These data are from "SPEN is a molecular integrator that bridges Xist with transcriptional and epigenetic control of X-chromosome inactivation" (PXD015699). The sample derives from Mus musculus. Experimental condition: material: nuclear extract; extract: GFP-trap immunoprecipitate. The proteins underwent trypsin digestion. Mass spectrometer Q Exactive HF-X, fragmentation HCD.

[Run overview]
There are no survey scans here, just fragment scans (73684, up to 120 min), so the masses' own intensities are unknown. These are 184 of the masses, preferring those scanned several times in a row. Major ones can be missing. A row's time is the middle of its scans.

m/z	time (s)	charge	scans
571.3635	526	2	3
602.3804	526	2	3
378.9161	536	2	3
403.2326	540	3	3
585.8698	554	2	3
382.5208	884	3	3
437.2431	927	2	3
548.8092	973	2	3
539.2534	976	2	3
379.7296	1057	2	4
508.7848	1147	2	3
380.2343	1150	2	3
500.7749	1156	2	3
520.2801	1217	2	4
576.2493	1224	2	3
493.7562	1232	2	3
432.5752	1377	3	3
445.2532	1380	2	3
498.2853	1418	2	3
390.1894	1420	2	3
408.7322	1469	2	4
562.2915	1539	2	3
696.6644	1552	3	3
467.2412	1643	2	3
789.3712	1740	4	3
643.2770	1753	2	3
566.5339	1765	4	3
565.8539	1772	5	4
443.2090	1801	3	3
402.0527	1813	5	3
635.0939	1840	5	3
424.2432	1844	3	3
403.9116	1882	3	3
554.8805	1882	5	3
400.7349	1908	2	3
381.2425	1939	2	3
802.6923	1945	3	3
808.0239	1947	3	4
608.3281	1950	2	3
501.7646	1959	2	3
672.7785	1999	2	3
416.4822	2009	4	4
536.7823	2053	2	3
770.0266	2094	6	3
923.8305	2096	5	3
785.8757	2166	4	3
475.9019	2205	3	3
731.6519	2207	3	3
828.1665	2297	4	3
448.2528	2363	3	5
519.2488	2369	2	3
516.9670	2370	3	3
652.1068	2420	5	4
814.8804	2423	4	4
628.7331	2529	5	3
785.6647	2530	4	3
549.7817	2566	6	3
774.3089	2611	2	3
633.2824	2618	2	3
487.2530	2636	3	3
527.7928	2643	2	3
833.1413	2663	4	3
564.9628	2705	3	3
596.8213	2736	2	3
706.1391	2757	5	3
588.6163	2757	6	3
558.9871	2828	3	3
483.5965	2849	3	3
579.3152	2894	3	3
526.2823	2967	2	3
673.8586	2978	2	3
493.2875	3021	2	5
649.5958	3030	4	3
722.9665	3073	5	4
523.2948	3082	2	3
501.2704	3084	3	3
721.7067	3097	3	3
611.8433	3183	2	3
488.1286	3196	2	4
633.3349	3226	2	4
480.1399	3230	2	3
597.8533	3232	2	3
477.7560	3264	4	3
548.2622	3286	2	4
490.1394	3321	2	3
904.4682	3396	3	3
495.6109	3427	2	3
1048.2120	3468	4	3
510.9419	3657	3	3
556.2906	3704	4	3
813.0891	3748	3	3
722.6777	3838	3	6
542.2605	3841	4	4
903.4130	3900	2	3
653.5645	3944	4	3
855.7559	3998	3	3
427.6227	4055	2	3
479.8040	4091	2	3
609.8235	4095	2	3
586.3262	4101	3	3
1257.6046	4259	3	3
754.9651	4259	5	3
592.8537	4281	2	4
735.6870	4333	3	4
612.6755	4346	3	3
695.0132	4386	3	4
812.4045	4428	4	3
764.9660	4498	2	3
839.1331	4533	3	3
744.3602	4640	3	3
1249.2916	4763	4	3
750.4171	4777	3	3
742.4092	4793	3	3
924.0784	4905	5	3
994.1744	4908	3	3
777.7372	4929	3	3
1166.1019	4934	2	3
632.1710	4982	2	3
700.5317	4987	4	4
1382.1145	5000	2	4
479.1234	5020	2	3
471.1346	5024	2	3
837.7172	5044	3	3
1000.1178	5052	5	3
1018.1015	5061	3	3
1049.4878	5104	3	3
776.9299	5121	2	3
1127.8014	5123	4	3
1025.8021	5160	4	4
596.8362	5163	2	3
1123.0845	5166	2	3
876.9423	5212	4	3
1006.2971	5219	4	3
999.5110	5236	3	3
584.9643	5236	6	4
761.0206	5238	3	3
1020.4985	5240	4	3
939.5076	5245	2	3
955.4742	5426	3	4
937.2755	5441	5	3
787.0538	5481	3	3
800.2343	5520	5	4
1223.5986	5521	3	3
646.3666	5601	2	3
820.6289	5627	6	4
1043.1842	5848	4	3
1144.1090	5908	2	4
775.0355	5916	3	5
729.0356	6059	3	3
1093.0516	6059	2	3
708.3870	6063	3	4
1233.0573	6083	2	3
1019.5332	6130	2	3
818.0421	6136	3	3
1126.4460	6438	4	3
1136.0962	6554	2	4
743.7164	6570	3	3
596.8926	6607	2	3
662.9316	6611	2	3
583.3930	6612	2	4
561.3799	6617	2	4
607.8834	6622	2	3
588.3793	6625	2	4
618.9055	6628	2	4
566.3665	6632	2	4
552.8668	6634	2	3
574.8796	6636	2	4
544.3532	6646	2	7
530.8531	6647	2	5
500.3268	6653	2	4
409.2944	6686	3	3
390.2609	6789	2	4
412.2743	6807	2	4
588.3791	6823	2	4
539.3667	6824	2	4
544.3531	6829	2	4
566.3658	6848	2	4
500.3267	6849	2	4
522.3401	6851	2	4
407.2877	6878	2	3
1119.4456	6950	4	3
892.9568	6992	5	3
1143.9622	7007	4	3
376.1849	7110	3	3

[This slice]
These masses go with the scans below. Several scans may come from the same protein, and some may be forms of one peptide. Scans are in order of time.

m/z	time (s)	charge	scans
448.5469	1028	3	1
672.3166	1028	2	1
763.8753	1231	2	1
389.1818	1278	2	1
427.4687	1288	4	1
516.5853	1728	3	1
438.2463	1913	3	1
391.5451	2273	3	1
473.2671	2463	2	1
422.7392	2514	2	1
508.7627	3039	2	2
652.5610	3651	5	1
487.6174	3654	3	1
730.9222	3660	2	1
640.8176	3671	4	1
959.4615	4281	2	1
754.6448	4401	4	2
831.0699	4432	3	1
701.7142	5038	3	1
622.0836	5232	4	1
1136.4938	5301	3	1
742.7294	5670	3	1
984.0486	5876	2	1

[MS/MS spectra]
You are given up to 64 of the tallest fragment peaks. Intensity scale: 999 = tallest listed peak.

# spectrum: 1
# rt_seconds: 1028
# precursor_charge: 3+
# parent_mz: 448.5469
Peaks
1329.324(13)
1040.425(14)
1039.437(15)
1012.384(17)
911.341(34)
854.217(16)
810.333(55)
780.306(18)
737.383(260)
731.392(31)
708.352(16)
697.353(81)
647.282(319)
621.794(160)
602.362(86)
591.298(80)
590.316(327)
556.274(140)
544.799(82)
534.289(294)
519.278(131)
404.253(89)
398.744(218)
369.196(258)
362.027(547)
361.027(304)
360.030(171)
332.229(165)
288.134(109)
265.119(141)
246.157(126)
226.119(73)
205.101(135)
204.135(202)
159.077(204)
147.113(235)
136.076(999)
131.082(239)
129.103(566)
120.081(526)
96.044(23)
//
Interpretation: TMREEYSDKGK, 0.99
From: Cyclin-dependent kinase 11B (Cdk11b, P24788)
Peak annotations:
129.103 → y1-18
136.076 → immonium Y
147.113 → y1
204.135 → y2
205.101 → a2
332.229 → y3
534.289 → y5
556.274 → y9^2+
621.794 → y10^2+
647.282 → b5
697.353 → y6

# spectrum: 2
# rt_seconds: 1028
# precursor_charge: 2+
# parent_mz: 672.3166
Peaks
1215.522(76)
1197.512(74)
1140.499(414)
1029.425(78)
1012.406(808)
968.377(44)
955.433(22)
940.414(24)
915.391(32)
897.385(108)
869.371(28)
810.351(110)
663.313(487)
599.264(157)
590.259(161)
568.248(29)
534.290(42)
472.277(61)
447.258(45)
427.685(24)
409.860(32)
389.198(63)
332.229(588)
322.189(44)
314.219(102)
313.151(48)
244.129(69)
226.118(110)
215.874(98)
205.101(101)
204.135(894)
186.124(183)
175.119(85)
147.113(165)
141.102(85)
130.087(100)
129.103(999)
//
The same neutral mass as scan 1, in a different charge state and at about the same time. Shared peaks include scan 1's y1, y2, y3 and y5.
Interpretation: TMREEYSDKGK, 0.99
From: Cyclin-dependent kinase 11B (Cdk11b, P24788)
Peak annotations:
129.103 → y1-18
130.087 → y1-17
147.113 → y1
186.124 → y2-18
204.135 → y2
205.101 → a2
244.129 → int DK
314.219 → y3-18
332.229 → y3
389.198 → b3
447.258 → y4
534.290 → y5
590.259 → b10-18^2+
599.264 → b10^2+
663.313 → precursor-18^2+
810.351 → b6
897.385 → b7
955.433 → y8
1012.406 → b8
1140.499 → b9
1197.512 → b10

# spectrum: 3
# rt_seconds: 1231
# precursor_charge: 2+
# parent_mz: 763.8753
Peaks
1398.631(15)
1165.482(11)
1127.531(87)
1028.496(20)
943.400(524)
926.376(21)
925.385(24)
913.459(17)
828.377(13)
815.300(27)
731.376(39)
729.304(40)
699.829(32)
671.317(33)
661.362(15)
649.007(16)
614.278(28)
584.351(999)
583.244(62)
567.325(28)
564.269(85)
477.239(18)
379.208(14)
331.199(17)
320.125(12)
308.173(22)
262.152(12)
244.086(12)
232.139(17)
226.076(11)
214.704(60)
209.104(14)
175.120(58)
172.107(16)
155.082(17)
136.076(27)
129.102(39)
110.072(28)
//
Interpretation: KGPSEDDVDPPKSR, 0.99
From: Nucleolar RNA helicase 2 (Ddx21, Q9JIK5)
Peak annotations:
155.082 → int GP
175.120 → y1
262.152 → y2
567.325 → y5-17
584.351 → y5
614.278 → b6
671.317 → y12^2+
699.829 → y13^2+
729.304 → b7
828.377 → b8
913.459 → y8
925.385 → b9-18
926.376 → b9-17
943.400 → b9
1028.496 → y9
1398.631 → y13

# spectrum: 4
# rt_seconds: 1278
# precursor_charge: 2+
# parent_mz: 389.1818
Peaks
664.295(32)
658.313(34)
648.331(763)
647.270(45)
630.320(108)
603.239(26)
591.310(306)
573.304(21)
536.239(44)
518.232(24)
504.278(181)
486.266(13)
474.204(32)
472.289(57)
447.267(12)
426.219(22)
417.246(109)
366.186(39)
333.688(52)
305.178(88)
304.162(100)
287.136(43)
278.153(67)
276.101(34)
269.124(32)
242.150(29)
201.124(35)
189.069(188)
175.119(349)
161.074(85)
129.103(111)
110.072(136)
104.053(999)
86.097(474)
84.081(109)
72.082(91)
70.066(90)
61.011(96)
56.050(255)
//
Interpretation: GLACEER, 0.45; else GAMDVER, 0.35
The evidence is split between these peptides.
From: Ganglioside-induced differentiation-associated protein 1-like 1 (Gdap1l1, Q8VE33), if the peptide is right
Peak annotations (top candidate):
86.097 → immonium L/I
175.119 → y1
242.150 → b3
287.136 → y2-17
304.162 → y2
474.204 → b5
603.239 → b6

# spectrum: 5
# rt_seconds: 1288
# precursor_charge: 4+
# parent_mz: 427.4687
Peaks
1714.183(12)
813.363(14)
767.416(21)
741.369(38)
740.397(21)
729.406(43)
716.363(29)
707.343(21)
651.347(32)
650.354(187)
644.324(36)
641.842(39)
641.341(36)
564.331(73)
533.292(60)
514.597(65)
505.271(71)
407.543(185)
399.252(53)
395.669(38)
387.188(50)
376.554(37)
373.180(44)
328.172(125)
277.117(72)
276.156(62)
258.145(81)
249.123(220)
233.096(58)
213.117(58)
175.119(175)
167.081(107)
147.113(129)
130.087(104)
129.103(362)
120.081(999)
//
Interpretation: FEMGDNRKPVKEEK, 0.99
From: Cyclin-dependent kinase 11B (Cdk11b, P24788)
Peak annotations:
120.081 → immonium F
129.103 → y1-18
130.087 → y1-17
147.113 → y1
249.123 → a2
258.145 → y2-18
276.156 → y2
277.117 → b2
376.554 → y9^3+
387.188 → y3-18
533.292 → y4
564.331 → y9^2+
641.341 → y11-18^2+
641.842 → y11-17^2+
650.354 → y11^2+
707.343 → b12-18^2+
716.363 → b12^2+
729.406 → y6

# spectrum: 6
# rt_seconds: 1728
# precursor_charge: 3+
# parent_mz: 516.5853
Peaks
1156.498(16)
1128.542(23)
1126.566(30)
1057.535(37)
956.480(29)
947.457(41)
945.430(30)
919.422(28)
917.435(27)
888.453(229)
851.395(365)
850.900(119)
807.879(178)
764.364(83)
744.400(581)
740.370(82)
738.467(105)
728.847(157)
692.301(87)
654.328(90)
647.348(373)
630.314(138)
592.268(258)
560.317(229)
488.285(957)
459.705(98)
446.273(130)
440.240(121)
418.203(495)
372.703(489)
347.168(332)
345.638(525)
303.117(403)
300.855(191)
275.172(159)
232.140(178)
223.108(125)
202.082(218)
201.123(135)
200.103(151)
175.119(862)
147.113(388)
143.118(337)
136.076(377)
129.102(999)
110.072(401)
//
Interpretation: NSSNTGVGSPSNTIGR, 0.99
From: CLIP-associating protein 1 (Clasp1, Q80TV8)
Peak annotations:
175.119 → y1
202.082 → b2
232.140 → y2
372.703 → y7^2+
446.273 → y4
560.317 → y5
630.314 → y13^2+
647.348 → y6
744.400 → y7
888.453 → y9

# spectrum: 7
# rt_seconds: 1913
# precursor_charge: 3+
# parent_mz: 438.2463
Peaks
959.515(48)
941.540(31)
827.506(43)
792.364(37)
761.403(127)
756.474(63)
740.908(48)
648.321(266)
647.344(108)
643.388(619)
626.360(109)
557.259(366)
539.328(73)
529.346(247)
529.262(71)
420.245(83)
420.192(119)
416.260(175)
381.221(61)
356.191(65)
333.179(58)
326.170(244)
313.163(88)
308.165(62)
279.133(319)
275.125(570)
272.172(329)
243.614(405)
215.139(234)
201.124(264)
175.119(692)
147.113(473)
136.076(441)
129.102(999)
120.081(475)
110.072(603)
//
Interpretation: HHPNALNLQLR, 0.99
From: Anaphase-promoting complex subunit 1 (Anapc1, P53995)
Peak annotations:
110.072 → immonium H
175.119 → y1
243.614 → b4^2+
275.125 → b2
279.133 → b5^2+
356.191 → int NLQ
416.260 → y3
529.262 → a5
529.346 → y4
557.259 → b5
626.360 → y5-17
643.388 → y5
756.474 → y6
827.506 → y7

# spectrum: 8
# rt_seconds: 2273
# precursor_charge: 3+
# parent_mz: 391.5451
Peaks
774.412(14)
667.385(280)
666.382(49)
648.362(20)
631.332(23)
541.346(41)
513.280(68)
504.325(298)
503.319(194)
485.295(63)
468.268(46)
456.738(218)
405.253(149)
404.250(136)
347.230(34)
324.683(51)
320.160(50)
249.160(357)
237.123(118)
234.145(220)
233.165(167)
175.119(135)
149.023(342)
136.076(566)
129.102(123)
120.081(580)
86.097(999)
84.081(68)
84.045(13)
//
Interpretation: FLTYYPGRR, 0.99
From: Cyclin-dependent kinase 11B (Cdk11b, P24788)
Peak annotations:
86.097 → immonium L/I
120.081 → immonium F
136.076 → immonium Y
175.119 → y1
233.165 → a2
324.683 → y5^2+
456.738 → y7^2+
468.268 → y4-17
485.295 → y4
513.280 → y8^2+
631.332 → y5-17
648.362 → y5
Further peaks fit a co-eluting peptide: IYVGLSK/2 at m/z 390.24, with y2 234.145, y3 347.230, y4 404.250, y5 503.319, y6 666.382

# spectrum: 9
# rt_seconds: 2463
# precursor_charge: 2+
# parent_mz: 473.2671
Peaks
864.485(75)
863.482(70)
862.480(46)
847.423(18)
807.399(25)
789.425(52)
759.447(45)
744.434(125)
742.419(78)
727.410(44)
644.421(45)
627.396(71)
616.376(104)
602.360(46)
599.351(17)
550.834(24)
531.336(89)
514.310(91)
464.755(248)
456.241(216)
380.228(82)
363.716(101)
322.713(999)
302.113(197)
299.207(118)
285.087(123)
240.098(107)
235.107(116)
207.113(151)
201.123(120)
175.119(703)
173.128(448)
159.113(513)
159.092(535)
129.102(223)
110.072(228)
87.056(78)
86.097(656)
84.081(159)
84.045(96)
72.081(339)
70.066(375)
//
Interpretation: WDILSRR, 0.95
From: U5 small nuclear ribonucleoprotein 200 kDa helicase (Snrnp200, Q6P4T2)
Peak annotations:
86.097 → immonium L/I
159.092 → immonium W
173.128 → int LS-28
175.119 → y1
201.123 → int LS
302.113 → b2
322.713 → y5^2+
380.228 → y6^2+
464.755 → precursor-17^2+
514.310 → y4-17
531.336 → y4
627.396 → y5-17
644.421 → y5
742.419 → y6-17
759.447 → y6

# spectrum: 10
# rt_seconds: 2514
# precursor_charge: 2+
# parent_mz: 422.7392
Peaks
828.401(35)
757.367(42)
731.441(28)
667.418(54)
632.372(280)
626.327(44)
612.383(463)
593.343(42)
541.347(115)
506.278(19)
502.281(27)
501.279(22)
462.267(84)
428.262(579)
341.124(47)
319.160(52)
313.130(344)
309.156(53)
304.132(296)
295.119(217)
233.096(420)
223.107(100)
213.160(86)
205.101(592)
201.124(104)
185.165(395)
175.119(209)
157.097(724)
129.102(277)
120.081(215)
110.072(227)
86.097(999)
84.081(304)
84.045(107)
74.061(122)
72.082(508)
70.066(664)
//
Interpretation: TMALPVGR, 0.95
From: Anaphase-promoting complex subunit 1 (Anapc1, P53995)
Peak annotations:
70.066 → immonium P
72.082 → immonium V
74.061 → a1
86.097 → immonium L/I
129.102 → int VG-28
157.097 → int VG
175.119 → y1
205.101 → a2
233.096 → b2
304.132 → b3
428.262 → y4
541.347 → y5
612.383 → y6

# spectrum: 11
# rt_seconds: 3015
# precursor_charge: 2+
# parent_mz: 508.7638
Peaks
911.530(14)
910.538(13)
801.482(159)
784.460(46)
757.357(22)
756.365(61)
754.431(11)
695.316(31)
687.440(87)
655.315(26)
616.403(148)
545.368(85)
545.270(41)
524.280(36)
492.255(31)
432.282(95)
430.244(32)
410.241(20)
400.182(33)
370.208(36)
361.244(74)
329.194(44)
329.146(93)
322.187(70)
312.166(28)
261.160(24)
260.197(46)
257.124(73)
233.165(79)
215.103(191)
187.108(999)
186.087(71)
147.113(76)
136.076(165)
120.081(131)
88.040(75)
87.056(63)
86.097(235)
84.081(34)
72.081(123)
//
Interpretation: FLTYYPGR, 0.95
From: Cyclin-dependent kinase 11B (Cdk11b, P24788)
Peak annotations:
86.097 → immonium L/I
120.081 → immonium F
136.076 → immonium Y
233.165 → a2
261.160 → b2
312.166 → y3-17
329.194 → y3
492.255 → y4
655.315 → y5
756.365 → y6

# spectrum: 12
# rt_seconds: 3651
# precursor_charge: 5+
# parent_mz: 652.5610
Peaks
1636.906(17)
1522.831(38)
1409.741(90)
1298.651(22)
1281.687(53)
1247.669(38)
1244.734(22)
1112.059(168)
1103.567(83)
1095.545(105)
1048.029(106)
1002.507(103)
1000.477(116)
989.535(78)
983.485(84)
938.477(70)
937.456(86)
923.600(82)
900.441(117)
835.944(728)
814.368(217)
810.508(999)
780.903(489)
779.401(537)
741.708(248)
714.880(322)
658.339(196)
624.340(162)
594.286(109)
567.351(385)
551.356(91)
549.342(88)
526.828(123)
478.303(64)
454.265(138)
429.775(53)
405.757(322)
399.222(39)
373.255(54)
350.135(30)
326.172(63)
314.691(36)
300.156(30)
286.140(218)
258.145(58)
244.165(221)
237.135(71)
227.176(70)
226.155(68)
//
Interpretation: GYEEVHVPALKPKPFGSEEQLLPVEKLPK, 0.90
From: U5 small nuclear ribonucleoprotein 200 kDa helicase (Snrnp200, Q6P4T2)
Peak annotations:
226.155 → y2-18
244.165 → y2
326.172 → int PVE
350.135 → b3
405.757 → y7^2+
454.265 → int PVEK
567.351 → int PVEKL
741.708 → b20^3+
779.401 → b21^3+
810.508 → y7
814.368 → b7
923.600 → y8
1048.029 → b19^2+
1095.545 → b10
1112.059 → b20^2+

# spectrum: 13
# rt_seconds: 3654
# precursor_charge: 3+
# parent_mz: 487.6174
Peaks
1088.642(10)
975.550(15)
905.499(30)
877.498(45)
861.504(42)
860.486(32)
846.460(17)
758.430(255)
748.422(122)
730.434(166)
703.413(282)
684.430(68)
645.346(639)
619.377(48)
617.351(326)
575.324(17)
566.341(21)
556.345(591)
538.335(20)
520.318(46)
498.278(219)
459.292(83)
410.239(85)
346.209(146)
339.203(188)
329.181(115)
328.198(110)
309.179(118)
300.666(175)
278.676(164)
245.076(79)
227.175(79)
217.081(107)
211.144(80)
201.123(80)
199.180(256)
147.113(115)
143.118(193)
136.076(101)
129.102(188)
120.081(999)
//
Interpretation: ARGVNFLFPIQAK, 0.99
From: Nucleolar RNA helicase 2 (Ddx21, Q9JIK5)
Peak annotations:
120.081 → immonium F
129.102 → y1-18
147.113 → y1
201.123 → y2-17
211.144 → int PI
278.676 → y5^2+
328.198 → y3-18
329.181 → y3-17
339.203 → int PIQ
346.209 → y3
410.239 → int PIQA
459.292 → y4
498.278 → b5
556.345 → y5
617.351 → y11^2+
645.346 → b6
703.413 → y6
730.434 → a7
758.430 → b7
877.498 → a8
905.499 → b8

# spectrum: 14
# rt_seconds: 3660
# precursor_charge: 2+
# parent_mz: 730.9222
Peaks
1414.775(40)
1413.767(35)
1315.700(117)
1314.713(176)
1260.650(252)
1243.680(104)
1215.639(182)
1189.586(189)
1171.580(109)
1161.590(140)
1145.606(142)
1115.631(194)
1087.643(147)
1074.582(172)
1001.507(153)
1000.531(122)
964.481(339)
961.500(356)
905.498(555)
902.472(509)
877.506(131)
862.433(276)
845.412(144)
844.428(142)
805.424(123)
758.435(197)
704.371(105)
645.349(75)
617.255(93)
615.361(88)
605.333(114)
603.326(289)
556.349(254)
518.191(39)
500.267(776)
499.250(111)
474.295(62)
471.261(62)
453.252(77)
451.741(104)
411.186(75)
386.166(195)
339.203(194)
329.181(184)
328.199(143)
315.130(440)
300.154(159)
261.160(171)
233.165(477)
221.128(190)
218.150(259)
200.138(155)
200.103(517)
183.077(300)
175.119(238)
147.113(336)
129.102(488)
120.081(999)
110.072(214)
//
The same neutral mass as scan 13, in a different charge state and at about the same time. The peaks in common include scan 13's b6, b7, b8, y1 and y5.
Interpretation: ARGVNFLFPIQAK, 0.99
From: Nucleolar RNA helicase 2 (Ddx21, Q9JIK5)
Peak annotations:
120.081 → immonium F
129.102 → y1-18
147.113 → y1
200.138 → y2-18
218.150 → y2
328.199 → y3-18
329.181 → y3-17
339.203 → int PIQ
453.252 → b8^2+
556.349 → y5
645.349 → b6
758.435 → b7
877.506 → a8
905.498 → b8
1087.643 → a10
1115.631 → b10
1243.680 → b11
1314.713 → b12

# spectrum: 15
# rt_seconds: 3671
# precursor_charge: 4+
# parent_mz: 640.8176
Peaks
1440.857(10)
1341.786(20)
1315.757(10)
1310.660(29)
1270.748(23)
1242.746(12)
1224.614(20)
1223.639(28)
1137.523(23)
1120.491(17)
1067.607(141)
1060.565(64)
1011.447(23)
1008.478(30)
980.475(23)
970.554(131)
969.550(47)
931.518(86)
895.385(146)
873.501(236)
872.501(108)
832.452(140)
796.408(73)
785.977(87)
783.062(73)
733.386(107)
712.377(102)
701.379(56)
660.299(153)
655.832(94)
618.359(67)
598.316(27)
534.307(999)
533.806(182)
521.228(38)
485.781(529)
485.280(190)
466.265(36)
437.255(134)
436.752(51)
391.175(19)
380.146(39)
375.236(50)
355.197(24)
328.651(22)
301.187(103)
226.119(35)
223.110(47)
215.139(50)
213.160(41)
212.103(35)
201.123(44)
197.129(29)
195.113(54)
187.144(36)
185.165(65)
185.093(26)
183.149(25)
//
Interpretation: FCNRYPNIELSYEVVDKDSIR, 0.99
From: U5 small nuclear ribonucleoprotein 200 kDa helicase (Snrnp200, Q6P4T2)
Peak annotations:
375.236 → y3
380.146 → int SYE
391.175 → b6^2+
466.265 → y8^2+
521.228 → b4
618.359 → y5
655.832 → y11^2+
712.377 → y12^2+
733.386 → y6
832.452 → y7
895.385 → b7
931.518 → y8
980.475 → a8
1008.478 → b8
1060.565 → y9
1120.491 → b9-17
1137.523 → b9
1223.639 → y10
1310.660 → y11

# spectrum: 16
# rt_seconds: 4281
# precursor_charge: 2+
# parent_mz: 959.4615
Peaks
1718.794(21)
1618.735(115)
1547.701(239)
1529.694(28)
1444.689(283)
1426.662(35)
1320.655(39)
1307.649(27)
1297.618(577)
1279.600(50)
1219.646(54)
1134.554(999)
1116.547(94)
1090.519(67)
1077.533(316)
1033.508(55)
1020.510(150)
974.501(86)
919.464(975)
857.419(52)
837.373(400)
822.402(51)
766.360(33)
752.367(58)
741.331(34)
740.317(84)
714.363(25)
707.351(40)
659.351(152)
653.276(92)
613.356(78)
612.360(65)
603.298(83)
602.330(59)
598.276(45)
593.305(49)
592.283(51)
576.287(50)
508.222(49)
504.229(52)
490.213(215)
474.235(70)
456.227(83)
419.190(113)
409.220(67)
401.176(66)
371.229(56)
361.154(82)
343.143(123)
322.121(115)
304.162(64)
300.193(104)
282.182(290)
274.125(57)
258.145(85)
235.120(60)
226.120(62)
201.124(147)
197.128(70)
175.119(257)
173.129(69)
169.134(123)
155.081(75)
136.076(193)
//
Interpretation: LSVACFYGGTPYGGQIER, 0.99
From: Nucleolar RNA helicase 2 (Ddx21, Q9JIK5)
Peak annotations:
136.076 → immonium Y
173.129 → a2
175.119 → y1
201.124 → b2
258.145 → int SVA
274.125 → int VAC
282.182 → b3-18
300.193 → b3
304.162 → y2
322.121 → int ACF
361.154 → int SVAC
371.229 → b4
419.190 → int GTPY
456.227 → b5-18
474.235 → b5
602.330 → y5
603.298 → b6-18
659.351 → y6
766.360 → b7-18
919.464 → y8
1020.510 → y9
1077.533 → y10
1116.547 → y11-18
1134.554 → y11
1279.600 → y12-18
1297.618 → y12
1444.689 → y13
1529.694 → y14-18
1547.701 → y14
1618.735 → y15

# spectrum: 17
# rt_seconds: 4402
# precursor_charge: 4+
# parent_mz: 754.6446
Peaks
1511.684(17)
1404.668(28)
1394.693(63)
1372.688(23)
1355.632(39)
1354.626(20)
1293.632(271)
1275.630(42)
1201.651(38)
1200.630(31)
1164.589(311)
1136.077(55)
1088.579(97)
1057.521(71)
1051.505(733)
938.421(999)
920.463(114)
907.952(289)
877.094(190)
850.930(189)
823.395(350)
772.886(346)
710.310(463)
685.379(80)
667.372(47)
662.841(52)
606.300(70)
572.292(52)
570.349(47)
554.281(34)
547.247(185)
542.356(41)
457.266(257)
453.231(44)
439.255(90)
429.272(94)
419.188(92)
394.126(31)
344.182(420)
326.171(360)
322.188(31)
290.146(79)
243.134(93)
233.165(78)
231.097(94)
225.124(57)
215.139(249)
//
Interpretation: LSDSTLKETLLNGVGYLHEGLSPMERR, 0.90
From: U5 small nuclear ribonucleoprotein 200 kDa helicase (Snrnp200, Q6P4T2)
Peak annotations:
606.300 → y10^2+
662.841 → y11^2+
772.886 → y13^2+
850.930 → y15^2+
907.952 → y16^2+
1088.579 → b10
1136.077 → y20^2+
1164.589 → b22^2+
1201.651 → b11
Further peaks fit a co-eluting peptide: LTELLDLYQEDR/2 at m/z 754.39, with b2 215.139, y2 290.146, b3 344.182, y3 419.188, b4 457.266, y4 547.247, b5 570.349, b6 685.379, y5 710.310, y6 823.395, y7 938.421, y8 1051.505, y10 1293.632

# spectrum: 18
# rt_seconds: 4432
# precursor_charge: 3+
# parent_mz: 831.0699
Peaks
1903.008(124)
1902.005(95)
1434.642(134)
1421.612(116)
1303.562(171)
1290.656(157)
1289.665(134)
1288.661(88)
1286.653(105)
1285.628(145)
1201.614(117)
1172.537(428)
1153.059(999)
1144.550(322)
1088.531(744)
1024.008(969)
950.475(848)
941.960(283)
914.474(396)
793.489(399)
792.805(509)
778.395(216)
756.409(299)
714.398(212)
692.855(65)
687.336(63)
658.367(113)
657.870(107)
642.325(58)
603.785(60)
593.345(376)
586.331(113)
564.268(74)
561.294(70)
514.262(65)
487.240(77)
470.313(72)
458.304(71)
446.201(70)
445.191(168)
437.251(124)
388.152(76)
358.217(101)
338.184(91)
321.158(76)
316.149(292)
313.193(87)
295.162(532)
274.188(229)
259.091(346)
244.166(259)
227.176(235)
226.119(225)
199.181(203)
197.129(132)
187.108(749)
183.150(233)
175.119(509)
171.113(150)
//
Interpretation: SVEEFQCLNRIEEGTYGVVYR, 0.99
From: Cyclin-dependent kinase 11B (Cdk11b, P24788)
Peak annotations:
175.119 → y1
187.108 → b2
259.091 → int EE
316.149 → b3
321.158 → y2-17
338.184 → y2
437.251 → y3
445.191 → b4
593.345 → y5
603.785 → b10^2+
756.409 → y6
778.395 → y13^2+
914.474 → y8
941.960 → y16-17^2+
950.475 → y16^2+
1024.008 → y17^2+
1088.531 → y18^2+
1144.550 → y19-17^2+
1153.059 → y19^2+
1172.537 → y10
1285.628 → y11

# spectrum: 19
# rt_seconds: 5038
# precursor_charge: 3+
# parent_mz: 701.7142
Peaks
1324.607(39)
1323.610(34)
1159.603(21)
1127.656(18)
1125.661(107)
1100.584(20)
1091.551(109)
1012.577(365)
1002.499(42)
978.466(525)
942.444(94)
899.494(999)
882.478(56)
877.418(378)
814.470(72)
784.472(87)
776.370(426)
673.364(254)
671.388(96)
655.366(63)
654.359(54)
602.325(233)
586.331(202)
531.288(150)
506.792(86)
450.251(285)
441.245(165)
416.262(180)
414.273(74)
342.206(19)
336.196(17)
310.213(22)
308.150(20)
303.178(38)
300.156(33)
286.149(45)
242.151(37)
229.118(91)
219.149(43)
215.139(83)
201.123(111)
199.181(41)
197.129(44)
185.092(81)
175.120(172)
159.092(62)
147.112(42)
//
Interpretation: QTRLTAIDILTTCAADIQR, 0.99
From: U5 small nuclear ribonucleoprotein 200 kDa helicase (Snrnp200, Q6P4T2)
Peak annotations:
175.120 → y1
197.129 → int LT-18
201.123 → int ID-28
215.139 → int LT
229.118 → int ID
242.151 → int IQ
286.149 → y2-17
300.156 → int AID
303.178 → y2
336.196 → b6^2+
416.262 → y3
441.245 → b8-18^2+
450.251 → b8^2+
506.792 → b9^2+
531.288 → y4
602.325 → y5
654.359 → b6-17
671.388 → b6
673.364 → y6
776.370 → y7
784.472 → b7
877.418 → y8
899.494 → b8
978.466 → y9
1012.577 → b9
1091.551 → y10
1125.661 → b10

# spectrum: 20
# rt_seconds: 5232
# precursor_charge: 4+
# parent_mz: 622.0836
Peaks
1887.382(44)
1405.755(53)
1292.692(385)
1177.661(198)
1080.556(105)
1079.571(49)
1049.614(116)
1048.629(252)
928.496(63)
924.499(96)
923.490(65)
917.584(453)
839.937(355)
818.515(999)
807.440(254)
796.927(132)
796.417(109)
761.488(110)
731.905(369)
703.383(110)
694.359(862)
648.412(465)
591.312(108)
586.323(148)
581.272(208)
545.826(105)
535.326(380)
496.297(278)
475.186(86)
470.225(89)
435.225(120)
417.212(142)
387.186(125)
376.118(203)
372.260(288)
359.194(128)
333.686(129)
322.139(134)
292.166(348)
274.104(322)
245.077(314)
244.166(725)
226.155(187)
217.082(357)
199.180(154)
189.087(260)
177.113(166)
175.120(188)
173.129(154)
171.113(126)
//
Interpretation: MKGYTLLSEGIDEMVGIIYKPK, 0.99
From: U5 small nuclear ribonucleoprotein 200 kDa helicase (Snrnp200, Q6P4T2)
Peak annotations:
171.113 → int GI
189.087 → int SE-28
217.082 → int SE
226.155 → y2-18
244.166 → y2
245.077 → int DE
274.104 → int SEG
292.166 → int YK
322.139 → int GYT
372.260 → y3
376.118 → int DEM
387.186 → int LSEG
435.225 → int GYTL
475.186 → int DEMV
535.326 → y4
581.272 → b5
648.412 → y5
694.359 → b6
703.383 → y12^2+
731.905 → y13^2+
761.488 → y6
796.417 → y14^2+
807.440 → b7
818.515 → y7
839.937 → y15^2+
917.584 → y8
1048.629 → y9
1080.556 → b10
1177.661 → y10
1292.692 → y11
1405.755 → y12

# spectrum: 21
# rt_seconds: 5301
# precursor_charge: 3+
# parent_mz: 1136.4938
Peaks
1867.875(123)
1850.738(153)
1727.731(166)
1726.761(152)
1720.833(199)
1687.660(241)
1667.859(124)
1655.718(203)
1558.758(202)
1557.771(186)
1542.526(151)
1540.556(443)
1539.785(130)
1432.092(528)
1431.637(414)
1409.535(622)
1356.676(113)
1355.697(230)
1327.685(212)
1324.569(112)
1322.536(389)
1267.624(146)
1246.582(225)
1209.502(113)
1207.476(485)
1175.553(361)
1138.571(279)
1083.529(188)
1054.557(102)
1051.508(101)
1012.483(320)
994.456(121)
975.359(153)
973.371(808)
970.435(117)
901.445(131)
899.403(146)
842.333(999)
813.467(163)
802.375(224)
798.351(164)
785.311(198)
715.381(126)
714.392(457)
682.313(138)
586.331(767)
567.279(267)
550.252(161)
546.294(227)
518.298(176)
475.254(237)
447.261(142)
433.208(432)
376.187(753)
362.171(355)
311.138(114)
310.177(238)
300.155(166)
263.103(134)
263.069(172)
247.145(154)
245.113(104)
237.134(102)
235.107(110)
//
Interpretation: LDFVAPATGGHNYTLYFMSDAYMGCDQEYK, 0.99
From: U5 small nuclear ribonucleoprotein 200 kDa helicase (Snrnp200, Q6P4T2)
Peak annotations:
235.107 → int AY
247.145 → int FV
263.103 → int DF
310.177 → y2
311.138 → int YF
362.171 → int DFV
376.187 → b3
433.208 → int DFVA
447.261 → a4
475.254 → b4
518.298 → a5
546.294 → b5
550.252 → y4-17
567.279 → y4
682.313 → y5
714.392 → b7
785.311 → y6
842.333 → y7
973.371 → y8
1207.476 → y10
1409.535 → y12
1539.785 → b15-18
1540.556 → y13
1557.771 → b15
1687.660 → y14
1720.833 → b16
1850.738 → y15
1867.875 → b17

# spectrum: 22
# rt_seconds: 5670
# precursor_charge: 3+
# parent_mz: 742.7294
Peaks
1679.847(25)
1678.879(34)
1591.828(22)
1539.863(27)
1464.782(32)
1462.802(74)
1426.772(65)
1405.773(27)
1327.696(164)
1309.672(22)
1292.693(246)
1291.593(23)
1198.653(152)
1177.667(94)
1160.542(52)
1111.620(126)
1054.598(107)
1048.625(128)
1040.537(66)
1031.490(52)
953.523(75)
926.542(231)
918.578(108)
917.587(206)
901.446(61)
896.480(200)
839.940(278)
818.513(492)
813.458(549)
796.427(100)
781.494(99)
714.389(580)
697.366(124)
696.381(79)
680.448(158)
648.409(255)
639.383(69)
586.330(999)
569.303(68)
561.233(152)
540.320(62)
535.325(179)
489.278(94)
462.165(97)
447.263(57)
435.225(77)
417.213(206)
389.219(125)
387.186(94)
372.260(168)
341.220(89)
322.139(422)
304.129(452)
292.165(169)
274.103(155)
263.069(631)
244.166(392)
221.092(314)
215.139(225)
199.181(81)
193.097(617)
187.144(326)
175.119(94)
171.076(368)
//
Against scan 20, this peptide measures about 259.14 Da lighter. The peaks in common include that scan's y7, y8, y9, y10, y11, y12, y14^2+ and y15^2+. Moved by the same mass: scan 20's b5 to 322.139 (b3 here), b6 to 435.225 (b4 here).
Interpretation: GYTLLSEGIDEMVGIIYKPK, 0.99
From: U5 small nuclear ribonucleoprotein 200 kDa helicase (Snrnp200, Q6P4T2)
Peak annotations:
187.144 → int TL-28
193.097 → a2
215.139 → int TL
221.092 → b2
244.166 → y2
274.103 → int SEG
292.165 → int YK
304.129 → b3-18
322.139 → b3
372.260 → y3
387.186 → int LSEG
389.219 → int YKP
417.213 → b4-18
435.225 → b4
447.263 → int GIIY
535.325 → y4
648.409 → y5
796.427 → y14^2+
818.513 → y7
839.940 → y15^2+
896.480 → y16^2+
917.587 → y8
1040.537 → b19^2+
1048.625 → y9
1160.542 → b11-18
1177.667 → y10
1291.593 → b12-18
1292.693 → y11
1405.773 → y12
1462.802 → y13
1591.828 → y14
1678.879 → y15

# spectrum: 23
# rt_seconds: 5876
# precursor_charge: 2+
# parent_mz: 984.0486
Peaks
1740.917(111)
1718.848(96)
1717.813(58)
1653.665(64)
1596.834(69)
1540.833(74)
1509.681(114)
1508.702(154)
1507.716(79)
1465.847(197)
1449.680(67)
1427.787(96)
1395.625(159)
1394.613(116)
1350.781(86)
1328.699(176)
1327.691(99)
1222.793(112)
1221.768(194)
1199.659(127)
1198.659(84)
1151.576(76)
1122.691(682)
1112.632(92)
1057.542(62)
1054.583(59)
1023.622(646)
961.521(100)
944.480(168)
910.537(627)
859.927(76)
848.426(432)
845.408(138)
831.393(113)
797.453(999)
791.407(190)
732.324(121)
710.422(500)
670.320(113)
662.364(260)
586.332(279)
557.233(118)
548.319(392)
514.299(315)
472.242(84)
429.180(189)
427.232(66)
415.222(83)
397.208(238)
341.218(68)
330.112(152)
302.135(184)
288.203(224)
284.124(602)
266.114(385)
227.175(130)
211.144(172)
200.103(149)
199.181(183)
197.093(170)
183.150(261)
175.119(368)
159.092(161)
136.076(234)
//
Interpretation: LLGSMDEVVLLSPVPELR, 0.99
From: Anaphase-promoting complex subunit 1 (Anapc1, P53995)
Peak annotations:
175.119 → y1
199.181 → a2
227.175 → b2
288.203 → y2
514.299 → y4
710.422 → y6
797.453 → y7
845.408 → b8
910.537 → y8
944.480 → b9
1023.622 → y9
1122.691 → y10
1221.768 → y11
1740.917 → y16

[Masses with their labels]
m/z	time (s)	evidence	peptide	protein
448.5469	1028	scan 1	TMREEYSDKGK	Cdk11b
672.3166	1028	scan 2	TMREEYSDKGK	Cdk11b
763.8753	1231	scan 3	KGPSEDDVDPPKSR	Ddx21
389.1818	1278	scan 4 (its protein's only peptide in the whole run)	GLACEER (only a guess)	Gdap1l1, if the peptide is right (rests on one peptide)
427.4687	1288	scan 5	FEMGDNRKPVKEEK	Cdk11b
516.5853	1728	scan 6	NSSNTGVGSPSNTIGR	Clasp1
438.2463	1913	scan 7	HHPNALNLQLR	Anapc1
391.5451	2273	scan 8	FLTYYPGRR	Cdk11b
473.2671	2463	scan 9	WDILSRR	Snrnp200
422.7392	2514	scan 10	TMALPVGR	Anapc1
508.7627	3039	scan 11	FLTYYPGR	Cdk11b
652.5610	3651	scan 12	GYEEVHVPALKPKPFGSEEQLLPVEKLPK	Snrnp200
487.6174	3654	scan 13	ARGVNFLFPIQAK	Ddx21
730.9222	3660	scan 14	ARGVNFLFPIQAK	Ddx21
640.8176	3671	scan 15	FCNRYPNIELSYEVVDKDSIR	Snrnp200
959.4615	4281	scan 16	LSVACFYGGTPYGGQIER	Ddx21
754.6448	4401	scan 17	LSDSTLKETLLNGVGYLHEGLSPMERR	Snrnp200
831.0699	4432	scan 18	SVEEFQCLNRIEEGTYGVVYR	Cdk11b
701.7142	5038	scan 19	QTRLTAIDILTTCAADIQR	Snrnp200
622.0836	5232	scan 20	MKGYTLLSEGIDEMVGIIYKPK	Snrnp200
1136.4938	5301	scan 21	LDFVAPATGGHNYTLYFMSDAYMGCDQEYK	Snrnp200
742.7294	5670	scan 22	GYTLLSEGIDEMVGIIYKPK	Snrnp200
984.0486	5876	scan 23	LLGSMDEVVLLSPVPELR	Anapc1

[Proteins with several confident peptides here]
- Scans 1, 2, 5, 8, 11 and 18: 5 peptides of Cyclin-dependent kinase 11B (Cdk11b, P24788). These scans cover residues 217-227, 243-256, 423-443 and 692-700 of its 784 residues.
- Scans 3, 13, 14 and 16: 3 peptides of Nucleolar RNA helicase 2 (Ddx21, Q9JIK5). These scans cover residues 61-74, 275-287 and 359-376 of its 851 residues.
- Scans 7, 10 and 23: 3 peptides of Anaphase-promoting complex subunit 1 (Anapc1, P53995). These scans cover residues 30-40, 544-561 and 1077-1084 of its 1944 residues.
- Scans 9, 12, 15, 17, 19, 20, 21 and 22: 8 peptides of U5 small nuclear ribonucleoprotein 200 kDa helicase (Snrnp200, Q6P4T2). These scans cover residues 84-105, 441-469, 1432-1438, 1568-1586, 1604-1630, 2010-2030 and 2092-2121 of its 2136 residues.